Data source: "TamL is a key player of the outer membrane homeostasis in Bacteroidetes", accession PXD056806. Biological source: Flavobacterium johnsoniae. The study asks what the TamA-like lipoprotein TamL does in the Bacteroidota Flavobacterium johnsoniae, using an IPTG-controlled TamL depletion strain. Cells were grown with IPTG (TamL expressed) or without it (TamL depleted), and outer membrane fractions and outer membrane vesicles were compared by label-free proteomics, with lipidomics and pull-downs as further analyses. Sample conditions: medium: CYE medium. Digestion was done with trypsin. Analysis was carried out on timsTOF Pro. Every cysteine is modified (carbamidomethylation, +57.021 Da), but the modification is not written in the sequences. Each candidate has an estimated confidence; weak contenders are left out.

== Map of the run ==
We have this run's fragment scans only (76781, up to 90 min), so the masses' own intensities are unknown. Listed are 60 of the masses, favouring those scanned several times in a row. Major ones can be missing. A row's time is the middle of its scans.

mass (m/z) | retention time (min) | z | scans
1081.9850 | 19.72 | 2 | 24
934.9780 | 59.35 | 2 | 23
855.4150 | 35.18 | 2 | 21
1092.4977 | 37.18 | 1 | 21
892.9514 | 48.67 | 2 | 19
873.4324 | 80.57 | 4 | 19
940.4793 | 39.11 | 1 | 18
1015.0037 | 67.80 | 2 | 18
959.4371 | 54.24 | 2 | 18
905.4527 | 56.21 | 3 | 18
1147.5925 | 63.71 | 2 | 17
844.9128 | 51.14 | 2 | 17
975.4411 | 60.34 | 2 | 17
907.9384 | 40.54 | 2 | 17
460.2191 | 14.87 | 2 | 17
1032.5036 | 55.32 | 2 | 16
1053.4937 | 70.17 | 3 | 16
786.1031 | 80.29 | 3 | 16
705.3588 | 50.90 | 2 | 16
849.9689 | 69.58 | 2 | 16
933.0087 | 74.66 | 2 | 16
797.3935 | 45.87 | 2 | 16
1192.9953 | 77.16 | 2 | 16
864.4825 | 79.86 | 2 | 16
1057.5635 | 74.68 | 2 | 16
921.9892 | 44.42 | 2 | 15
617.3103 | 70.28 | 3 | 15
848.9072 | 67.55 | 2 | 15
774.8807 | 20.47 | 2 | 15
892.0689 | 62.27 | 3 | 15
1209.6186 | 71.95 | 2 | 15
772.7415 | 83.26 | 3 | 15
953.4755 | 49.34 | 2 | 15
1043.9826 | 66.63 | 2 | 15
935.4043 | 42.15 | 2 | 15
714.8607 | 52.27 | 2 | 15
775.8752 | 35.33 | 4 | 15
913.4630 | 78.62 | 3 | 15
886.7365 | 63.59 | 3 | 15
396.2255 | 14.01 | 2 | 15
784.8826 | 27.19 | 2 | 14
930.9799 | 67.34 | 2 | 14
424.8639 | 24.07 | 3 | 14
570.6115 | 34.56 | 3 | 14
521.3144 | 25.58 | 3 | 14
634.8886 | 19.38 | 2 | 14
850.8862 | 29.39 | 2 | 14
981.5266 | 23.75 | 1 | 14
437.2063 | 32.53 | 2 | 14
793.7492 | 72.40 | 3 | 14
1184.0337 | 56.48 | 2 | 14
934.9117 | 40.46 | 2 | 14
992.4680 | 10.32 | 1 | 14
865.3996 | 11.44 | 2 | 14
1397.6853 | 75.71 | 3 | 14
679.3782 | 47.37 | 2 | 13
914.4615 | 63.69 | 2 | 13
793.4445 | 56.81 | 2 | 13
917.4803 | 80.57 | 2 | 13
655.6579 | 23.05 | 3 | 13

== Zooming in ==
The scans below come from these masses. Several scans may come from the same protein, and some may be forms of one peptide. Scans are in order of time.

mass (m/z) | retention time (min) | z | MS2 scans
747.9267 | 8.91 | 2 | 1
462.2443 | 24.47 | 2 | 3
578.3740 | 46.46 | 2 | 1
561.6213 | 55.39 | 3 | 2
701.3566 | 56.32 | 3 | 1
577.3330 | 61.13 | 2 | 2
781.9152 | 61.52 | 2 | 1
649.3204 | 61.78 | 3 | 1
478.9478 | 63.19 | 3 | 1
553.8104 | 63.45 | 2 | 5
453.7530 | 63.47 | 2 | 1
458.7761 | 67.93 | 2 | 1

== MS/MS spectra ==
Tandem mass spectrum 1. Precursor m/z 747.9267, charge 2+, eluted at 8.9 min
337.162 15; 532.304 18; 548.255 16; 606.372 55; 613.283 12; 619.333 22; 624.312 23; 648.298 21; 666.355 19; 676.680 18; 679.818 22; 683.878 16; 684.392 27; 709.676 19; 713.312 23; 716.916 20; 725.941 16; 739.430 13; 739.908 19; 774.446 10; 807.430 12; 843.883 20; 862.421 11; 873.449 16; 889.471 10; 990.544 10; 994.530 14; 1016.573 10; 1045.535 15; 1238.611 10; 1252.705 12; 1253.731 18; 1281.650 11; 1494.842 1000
What each peak is:
ion	m/z
precursor	1494.842
b5	606.372
b12-NH3++	666.355
y5	532.304
y12++	683.878
y11	1252.705
y7	774.446
y8	889.471
b9-H2O	1016.573
Proposed sequence: KNIIHDNKASNLK
Estimated probability: 90%
Protein: Small ribosomal subunit protein bS20 (rpsT, A5FA35)

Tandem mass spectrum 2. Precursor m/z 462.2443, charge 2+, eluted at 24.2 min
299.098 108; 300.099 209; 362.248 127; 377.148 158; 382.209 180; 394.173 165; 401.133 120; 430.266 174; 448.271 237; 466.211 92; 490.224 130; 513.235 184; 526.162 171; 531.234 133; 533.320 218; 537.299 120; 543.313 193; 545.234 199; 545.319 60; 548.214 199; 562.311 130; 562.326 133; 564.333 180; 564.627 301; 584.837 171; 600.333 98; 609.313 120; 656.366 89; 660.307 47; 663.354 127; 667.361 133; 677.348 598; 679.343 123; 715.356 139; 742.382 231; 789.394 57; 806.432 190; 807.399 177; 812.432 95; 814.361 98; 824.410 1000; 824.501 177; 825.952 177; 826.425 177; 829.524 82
What each peak is:
ion	m/z
y7	824.410
y6	677.348
y4	448.271
b5-H2O	545.234
y7-NH3	807.399
y4-H2O	430.266
internal FDN	377.148
y5	562.326
y6-NH3	660.307
Proposed sequence: VFDNSITK
Estimated probability: 99%
Protein: alanine dehydrogenase (SAMN05444388_11076, A0A1M6TTI4)

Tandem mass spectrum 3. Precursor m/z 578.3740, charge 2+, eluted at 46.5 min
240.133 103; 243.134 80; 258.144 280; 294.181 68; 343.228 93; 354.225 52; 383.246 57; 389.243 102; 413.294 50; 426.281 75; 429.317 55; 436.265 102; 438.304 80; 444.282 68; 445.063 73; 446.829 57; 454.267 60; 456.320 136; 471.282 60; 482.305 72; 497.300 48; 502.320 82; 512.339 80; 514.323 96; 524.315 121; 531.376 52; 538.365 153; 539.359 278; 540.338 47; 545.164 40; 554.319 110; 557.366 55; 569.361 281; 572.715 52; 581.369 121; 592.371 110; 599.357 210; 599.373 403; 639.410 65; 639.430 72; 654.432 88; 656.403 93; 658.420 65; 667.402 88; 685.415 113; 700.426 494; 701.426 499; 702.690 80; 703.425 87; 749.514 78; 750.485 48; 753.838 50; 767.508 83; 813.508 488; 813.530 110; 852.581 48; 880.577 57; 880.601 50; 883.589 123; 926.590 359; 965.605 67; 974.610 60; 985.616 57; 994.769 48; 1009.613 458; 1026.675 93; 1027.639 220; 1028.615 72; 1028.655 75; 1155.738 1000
What each peak is:
ion	m/z
precursor	1155.738
y6	700.426
y7	813.508
b9	1009.613
y5	599.373
y8	926.590
precursor-H2O++	569.361
y2-H2O	258.144
b5-H2O	539.359
y9	1027.639
b4	456.320
y5-H2O	581.369
y3	389.243
y9++	514.323
b3	343.228
b7	767.508
y4	502.320
internal IE	243.134
b4-H2O	438.304
b8	880.577
b5	557.366
b7-NH3	750.485
b5-NH3	540.338
Proposed sequence: KTLITPIIEK
Estimated probability: 99%
Protein: Methylmalonyl-CoA mutase-like protein (Fjoh_0013, A5FP20)

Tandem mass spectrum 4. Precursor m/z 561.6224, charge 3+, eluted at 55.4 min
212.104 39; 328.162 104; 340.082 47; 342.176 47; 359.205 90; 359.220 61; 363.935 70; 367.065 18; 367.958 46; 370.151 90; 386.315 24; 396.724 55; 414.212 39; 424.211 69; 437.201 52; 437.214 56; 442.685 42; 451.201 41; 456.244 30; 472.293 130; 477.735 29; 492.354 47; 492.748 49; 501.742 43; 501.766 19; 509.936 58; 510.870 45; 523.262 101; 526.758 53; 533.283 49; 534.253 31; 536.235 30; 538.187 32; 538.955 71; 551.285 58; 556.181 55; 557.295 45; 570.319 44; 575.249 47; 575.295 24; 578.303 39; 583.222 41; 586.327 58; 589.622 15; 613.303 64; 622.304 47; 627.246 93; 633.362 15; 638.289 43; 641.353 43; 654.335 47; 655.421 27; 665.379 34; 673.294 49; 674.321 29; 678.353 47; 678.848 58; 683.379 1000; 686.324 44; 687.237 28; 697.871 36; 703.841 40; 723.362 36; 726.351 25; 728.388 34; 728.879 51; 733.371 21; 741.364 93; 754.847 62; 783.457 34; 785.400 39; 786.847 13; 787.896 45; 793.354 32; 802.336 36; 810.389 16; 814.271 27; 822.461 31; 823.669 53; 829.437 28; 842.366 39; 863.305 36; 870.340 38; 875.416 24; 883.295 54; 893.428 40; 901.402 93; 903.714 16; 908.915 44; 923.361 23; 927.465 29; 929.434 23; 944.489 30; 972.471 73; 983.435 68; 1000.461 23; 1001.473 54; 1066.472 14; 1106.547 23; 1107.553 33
What each peak is:
ion	m/z
y6	683.379
y4	472.293
b3	328.162
b6	741.364
b7	901.402
y3	359.205
a8	972.471
b4-NH3	424.211
b8-NH3	983.435
y10-NH3++	613.303
y5	586.327
y3-NH3	342.176
y11++	678.353
b7-NH3++	442.685
b7++	451.201
b5	578.303
internal LHY	414.212
b6-H2O	723.362
y6-H2O	665.379
b8	1000.461
Proposed sequence: NNVLHYCVPNIPSR
Estimated probability: 99%
Protein: alanine dehydrogenase (SAMN05444388_11076, A0A1M6TTI4)

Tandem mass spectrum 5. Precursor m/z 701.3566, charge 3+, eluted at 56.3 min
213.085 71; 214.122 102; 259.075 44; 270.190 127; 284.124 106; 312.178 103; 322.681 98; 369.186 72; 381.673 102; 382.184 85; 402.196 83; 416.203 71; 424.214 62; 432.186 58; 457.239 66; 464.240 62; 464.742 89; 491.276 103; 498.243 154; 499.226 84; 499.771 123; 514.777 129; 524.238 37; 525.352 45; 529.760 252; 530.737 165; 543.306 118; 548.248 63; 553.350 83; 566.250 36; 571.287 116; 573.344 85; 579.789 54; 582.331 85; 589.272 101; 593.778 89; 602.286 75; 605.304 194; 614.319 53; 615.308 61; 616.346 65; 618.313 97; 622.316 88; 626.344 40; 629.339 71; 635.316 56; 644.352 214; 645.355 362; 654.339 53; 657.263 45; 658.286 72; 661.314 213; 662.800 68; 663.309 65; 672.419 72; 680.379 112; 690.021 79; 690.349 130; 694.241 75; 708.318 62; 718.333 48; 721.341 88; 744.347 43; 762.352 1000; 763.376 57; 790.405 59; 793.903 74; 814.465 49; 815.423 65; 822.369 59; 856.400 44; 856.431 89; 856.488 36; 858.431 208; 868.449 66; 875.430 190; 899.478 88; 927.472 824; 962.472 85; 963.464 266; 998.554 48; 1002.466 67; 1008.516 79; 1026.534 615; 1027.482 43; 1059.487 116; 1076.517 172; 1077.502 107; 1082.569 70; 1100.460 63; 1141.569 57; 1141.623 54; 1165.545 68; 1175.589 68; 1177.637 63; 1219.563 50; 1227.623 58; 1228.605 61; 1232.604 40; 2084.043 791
What each peak is:
ion	m/z
y6	762.352
b8	927.472
b9	1026.534
y9-H2O++	529.760
b5	644.352
y5	661.314
b15-H2O++	858.431
b11-H2O++	605.304
y7	875.430
y9	1076.517
y4	498.243
b2	270.190
b4	543.306
y9-NH3	1059.487
internal PDA	284.124
y2	312.178
y6++	381.673
b5++	322.681
b7	856.431
y13-NH3++	721.341
a8	899.478
y8	962.472
b9-H2O	1008.516
b14-H2O++	793.903
internal PD	213.085
y10	1175.589
b8++	464.240
y11-NH3++	615.308
y11-H2O	1228.605
b11	1227.623
y10-NH3++	579.789
b11++	614.319
y6-H2O	744.347
b5-H2O	626.344
Proposed sequence: RICLTPDAVNSLTYEGHR
Estimated probability: 99%
Protein: alanine dehydrogenase (SAMN05444388_11076, A0A1M6TTI4)

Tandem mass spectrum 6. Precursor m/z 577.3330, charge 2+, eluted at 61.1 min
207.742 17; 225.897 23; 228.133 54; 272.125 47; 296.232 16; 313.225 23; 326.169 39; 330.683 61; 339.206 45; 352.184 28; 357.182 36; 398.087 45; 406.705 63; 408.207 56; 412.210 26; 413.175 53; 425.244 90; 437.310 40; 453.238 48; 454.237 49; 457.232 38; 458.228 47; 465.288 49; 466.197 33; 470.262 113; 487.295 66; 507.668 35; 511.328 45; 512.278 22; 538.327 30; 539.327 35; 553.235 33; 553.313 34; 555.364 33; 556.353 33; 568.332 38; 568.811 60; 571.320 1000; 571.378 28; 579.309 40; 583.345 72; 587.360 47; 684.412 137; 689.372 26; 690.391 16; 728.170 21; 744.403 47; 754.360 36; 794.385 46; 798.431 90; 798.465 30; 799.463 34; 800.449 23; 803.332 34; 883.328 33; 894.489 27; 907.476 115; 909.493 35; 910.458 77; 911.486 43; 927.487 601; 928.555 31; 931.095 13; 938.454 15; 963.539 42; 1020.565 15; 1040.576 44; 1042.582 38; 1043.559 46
What each peak is:
ion	m/z
y5	571.320
y8	927.487
y6	684.412
b4	470.262
y8-NH3	910.458
b5	583.345
internal NL	228.133
b4-NH3	453.238
y9	1040.576
precursor-H2O++	568.332
y5-H2O	553.313
y9-NH3++	512.278
Proposed sequence: LLENLPLEGR
Estimated probability: 99%
Protein: Methylmalonyl-CoA mutase-like protein (Fjoh_0013, A5FP20)

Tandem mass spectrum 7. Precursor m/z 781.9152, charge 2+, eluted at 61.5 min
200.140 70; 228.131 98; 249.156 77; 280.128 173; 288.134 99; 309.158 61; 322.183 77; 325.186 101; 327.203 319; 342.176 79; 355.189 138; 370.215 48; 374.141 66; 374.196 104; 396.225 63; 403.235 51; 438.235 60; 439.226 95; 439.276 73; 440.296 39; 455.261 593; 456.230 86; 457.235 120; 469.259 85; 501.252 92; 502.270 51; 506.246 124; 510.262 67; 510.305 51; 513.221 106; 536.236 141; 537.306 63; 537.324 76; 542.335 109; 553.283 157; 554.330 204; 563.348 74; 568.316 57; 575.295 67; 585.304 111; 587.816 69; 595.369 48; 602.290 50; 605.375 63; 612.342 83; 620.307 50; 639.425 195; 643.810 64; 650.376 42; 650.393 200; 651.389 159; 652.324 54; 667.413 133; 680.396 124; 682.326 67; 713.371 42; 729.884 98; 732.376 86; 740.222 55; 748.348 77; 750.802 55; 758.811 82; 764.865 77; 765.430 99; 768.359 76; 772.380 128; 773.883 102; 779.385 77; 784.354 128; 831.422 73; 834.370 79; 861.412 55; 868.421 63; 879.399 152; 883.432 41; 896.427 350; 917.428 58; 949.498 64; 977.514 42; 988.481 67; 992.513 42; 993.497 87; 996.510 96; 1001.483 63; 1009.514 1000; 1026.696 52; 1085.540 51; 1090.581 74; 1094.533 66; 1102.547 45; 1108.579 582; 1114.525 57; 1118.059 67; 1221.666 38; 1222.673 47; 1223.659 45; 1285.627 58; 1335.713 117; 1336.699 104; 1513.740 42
What each peak is:
ion	m/z
y8	1009.514
b4	455.261
y9	1108.579
y7	896.427
internal NLV	327.203
b5	554.330
b6-NH3	650.393
a6	639.425
y4	553.283
y7-NH3	879.399
y4-NH3	536.236
b6	667.413
y11	1335.713
b2	228.131
y3	439.226
b3	342.176
y9-H2O	1090.581
a2	200.140
b5-NH3	537.306
b4-NH3	438.235
y10 M+1	1222.673
y10	1221.666
Proposed sequence: NINLVLNTQNYTR
Estimated probability: 99%
Protein: Peptidyl-tRNA hydrolase (pth, A0A1M5HD77)

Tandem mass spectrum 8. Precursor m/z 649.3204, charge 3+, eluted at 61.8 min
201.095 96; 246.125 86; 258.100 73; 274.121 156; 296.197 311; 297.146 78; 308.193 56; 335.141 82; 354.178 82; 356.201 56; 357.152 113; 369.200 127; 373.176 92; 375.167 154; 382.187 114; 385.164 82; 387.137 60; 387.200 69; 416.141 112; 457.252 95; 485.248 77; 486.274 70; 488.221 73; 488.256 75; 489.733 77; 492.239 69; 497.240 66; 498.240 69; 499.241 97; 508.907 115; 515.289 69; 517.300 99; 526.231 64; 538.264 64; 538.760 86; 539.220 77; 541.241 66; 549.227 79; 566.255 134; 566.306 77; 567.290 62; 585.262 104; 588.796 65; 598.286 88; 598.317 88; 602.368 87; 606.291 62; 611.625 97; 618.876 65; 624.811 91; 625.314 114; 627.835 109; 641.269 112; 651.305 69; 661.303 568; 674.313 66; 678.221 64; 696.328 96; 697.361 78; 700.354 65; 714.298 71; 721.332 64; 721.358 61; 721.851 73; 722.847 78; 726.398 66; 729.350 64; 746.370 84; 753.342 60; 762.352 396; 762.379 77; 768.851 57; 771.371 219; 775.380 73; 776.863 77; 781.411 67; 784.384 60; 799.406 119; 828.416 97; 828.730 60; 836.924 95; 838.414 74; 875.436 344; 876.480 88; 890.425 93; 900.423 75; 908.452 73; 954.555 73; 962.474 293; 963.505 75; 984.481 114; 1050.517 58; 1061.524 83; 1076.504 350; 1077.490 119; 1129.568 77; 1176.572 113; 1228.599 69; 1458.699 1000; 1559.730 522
Relative to scan 5, the neutral mass is about 156.11 Da lighter. Recurring here: that scan's y4, y5, y6, y7, y8 and y9. Shifted by that mass: scan 5's b4 to 387.200 (b3 here), b5 to 488.256 (b4 here), b8 to 771.371 (b7 here).
What each peak is:
ion	m/z
y13	1458.699
y5	661.303
y14	1559.730
y6	762.352
y9	1076.504
y7	875.436
y8	962.474
b7	771.371
b2	274.121
internal CLT	375.167
y3	369.200
b9	984.481
y16+++	611.625
y15-NH3++	828.416
y15++	836.924
a2	246.125
y9++	538.760
b4	488.256
b3	387.200
y4	498.240
y11-H2O	1228.599
y13-NH3++	721.332
b5-H2O	567.290
Proposed sequence: ICLTPDAVNSLTYEGHR
Estimated probability: 99%
Protein: alanine dehydrogenase (SAMN05444388_11076, A0A1M6TTI4)

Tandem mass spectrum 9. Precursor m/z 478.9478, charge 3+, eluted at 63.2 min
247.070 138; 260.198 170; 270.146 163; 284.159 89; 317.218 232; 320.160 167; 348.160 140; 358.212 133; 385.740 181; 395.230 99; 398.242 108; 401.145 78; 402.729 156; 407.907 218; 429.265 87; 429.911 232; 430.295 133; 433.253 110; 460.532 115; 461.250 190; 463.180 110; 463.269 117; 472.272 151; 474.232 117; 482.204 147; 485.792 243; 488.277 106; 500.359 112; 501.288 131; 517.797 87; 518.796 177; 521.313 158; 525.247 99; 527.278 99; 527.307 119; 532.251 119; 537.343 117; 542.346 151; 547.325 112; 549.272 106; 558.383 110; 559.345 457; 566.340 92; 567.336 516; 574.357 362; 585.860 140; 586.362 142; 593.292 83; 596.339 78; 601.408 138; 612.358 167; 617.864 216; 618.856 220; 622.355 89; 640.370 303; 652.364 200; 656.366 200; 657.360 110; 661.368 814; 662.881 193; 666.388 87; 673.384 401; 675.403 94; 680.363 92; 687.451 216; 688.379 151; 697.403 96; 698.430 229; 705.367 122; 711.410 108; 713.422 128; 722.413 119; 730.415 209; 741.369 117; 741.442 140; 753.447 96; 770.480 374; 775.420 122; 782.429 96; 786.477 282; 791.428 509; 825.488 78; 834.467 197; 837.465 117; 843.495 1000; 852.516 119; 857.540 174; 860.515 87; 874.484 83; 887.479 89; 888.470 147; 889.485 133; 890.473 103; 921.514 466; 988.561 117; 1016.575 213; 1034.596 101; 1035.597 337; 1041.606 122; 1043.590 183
What each peak is:
ion	m/z
y12++	661.368
y10++	567.336
y8	921.514
y7-CH4SO	770.480
y5	574.357
y11++	617.864
y6	687.451
y9-H2O	1016.575
y12-H2O++	652.364
y7	834.467
y8++	461.250
y11-CH4SO++ M+1	586.362
internal ISM(ox)	348.160
y11-CH4SO++	585.860
y9	1034.596
b3-H2O	284.159
y9++	517.797
Proposed sequence: LSTVISM(ox)IDKLAK
Estimated probability: 99%
Protein: Small ribosomal subunit protein bS20 (rpsT, A5FA35)

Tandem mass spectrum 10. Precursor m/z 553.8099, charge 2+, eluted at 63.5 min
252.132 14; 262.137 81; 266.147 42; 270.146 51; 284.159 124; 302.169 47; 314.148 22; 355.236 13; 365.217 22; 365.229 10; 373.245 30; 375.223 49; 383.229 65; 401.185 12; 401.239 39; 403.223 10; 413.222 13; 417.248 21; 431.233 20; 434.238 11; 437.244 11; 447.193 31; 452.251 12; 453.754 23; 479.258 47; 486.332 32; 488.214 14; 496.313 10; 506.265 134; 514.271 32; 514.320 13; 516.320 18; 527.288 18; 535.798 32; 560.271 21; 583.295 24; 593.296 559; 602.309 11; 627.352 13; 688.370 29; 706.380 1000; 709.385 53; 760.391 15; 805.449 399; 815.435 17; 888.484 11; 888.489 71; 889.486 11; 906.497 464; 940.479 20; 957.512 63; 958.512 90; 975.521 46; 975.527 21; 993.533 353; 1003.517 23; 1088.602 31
Against scan 9, this peptide measures about 328.22 Da lighter. Moved by the same mass, divided by the ion's charge: scan 9's y8 to 593.296 (y5 here), y9 to 706.380 (y6 here), y10++ to 403.223 (y7++ here), y11++ to 453.754 (y8++ here).
What each peak is:
ion	m/z
y6	706.380
y5	593.296
y8	906.497
y7	805.449
y9	993.533
y4	506.265
b3-H2O	284.159
y2	262.137
b4-H2O	383.229
y3	375.223
b3	302.169
y9-H2O	975.521
b4	401.239
a5	486.332
internal SMID	447.193
a4	373.245
y6-H2O	688.370
y8++	453.754
internal VISM	431.233
b5	514.320
y8-H2O M+1	889.486
y8-H2O	888.484
b5-H2O	496.313
y7++	403.223
Proposed sequence: LSTVISMIDK
Estimated probability: 99%
Protein: Small ribosomal subunit protein bS20 (rpsT, A5FA35)

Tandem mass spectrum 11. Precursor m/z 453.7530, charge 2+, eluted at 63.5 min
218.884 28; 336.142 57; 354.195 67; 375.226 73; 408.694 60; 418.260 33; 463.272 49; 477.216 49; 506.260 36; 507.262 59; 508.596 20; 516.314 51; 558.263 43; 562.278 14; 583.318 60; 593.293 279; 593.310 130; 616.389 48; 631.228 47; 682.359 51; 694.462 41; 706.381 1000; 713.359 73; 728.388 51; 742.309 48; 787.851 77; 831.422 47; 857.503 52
Compared with scan 10, this peptide measures about 200.11 Da lighter. The peaks in common include that scan's y3, y4, y5 and y6.
What each peak is:
ion	m/z
y6	706.381
y5	593.293
y3	375.226
y4	506.260
Proposed sequence: TVISMIDK
Estimated probability: 99%
Protein: Small ribosomal subunit protein bS20 (rpsT, A5FA35)

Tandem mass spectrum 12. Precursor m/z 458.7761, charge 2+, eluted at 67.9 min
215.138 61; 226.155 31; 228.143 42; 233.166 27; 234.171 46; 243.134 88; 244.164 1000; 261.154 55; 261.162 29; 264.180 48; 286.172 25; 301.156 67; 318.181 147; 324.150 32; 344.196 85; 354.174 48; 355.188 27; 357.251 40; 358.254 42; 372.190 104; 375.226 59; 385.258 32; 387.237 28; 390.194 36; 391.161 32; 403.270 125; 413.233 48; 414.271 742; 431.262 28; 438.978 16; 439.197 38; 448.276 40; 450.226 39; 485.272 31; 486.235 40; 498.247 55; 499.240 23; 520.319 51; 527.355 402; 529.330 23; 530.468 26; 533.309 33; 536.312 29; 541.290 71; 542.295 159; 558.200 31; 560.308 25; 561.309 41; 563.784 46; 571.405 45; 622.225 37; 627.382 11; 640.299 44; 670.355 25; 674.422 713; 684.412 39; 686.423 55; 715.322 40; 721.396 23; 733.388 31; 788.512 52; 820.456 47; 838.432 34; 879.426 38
What each peak is:
ion	m/z
y2	244.164
y4	414.271
y6	674.422
y5	527.355
b5-H2O	542.295
internal FIG	318.181
b3-H2O	372.190
b2	243.134
a2	215.138
y5++	264.180
y3	357.251
y2-H2O	226.155
b4-H2O	485.272
internal LF	261.162
internal LFIG	431.262
internal LF-CO	233.166
b5	560.308
Proposed sequence: ELFIGIPK
Estimated probability: 90%
Protein: alanine dehydrogenase (SAMN05444388_11076, A0A1M6TTI4)

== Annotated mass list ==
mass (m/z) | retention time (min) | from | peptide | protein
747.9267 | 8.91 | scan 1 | KNIIHDNKASNLK | rpsT
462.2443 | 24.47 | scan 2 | VFDNSITK | alanine dehydrogenase (A0A1M6TTI4)
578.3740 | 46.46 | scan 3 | KTLITPIIEK | Methylmalonyl-CoA mutase-like protein (A5FP20)
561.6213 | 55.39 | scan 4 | NNVLHYCVPNIPSR | alanine dehydrogenase (A0A1M6TTI4)
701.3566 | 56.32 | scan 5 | RICLTPDAVNSLTYEGHR | alanine dehydrogenase (A0A1M6TTI4)
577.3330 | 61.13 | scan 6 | LLENLPLEGR | Methylmalonyl-CoA mutase-like protein (A5FP20)
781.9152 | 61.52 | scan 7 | NINLVLNTQNYTR | pth
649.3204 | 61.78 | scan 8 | ICLTPDAVNSLTYEGHR | alanine dehydrogenase (A0A1M6TTI4)
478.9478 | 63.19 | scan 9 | LSTVISM(ox)IDKLAK | rpsT
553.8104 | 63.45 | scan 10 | LSTVISMIDK | rpsT
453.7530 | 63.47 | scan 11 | TVISMIDK | rpsT
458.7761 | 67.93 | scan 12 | ELFIGIPK | alanine dehydrogenase (A0A1M6TTI4)

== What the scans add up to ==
- Scans 1, 9, 10 and 11: 4 peptides of Small ribosomal subunit protein bS20 (rpsT, A5FA35). These scans cover residues 48-73 of its 83 residues.
- Scans 2, 4, 5, 8 and 12: 5 peptides of alanine dehydrogenase (SAMN05444388_11076, A0A1M6TTI4). These scans cover residues 28-35, 43-60, 224-231 and 318-331 of its 399 residues.
- Scans 3 and 6: 2 peptides of Methylmalonyl-CoA mutase-like protein (Fjoh_0013, A5FP20). These scans cover residues 109-118 and 430-439 of its 453 residues.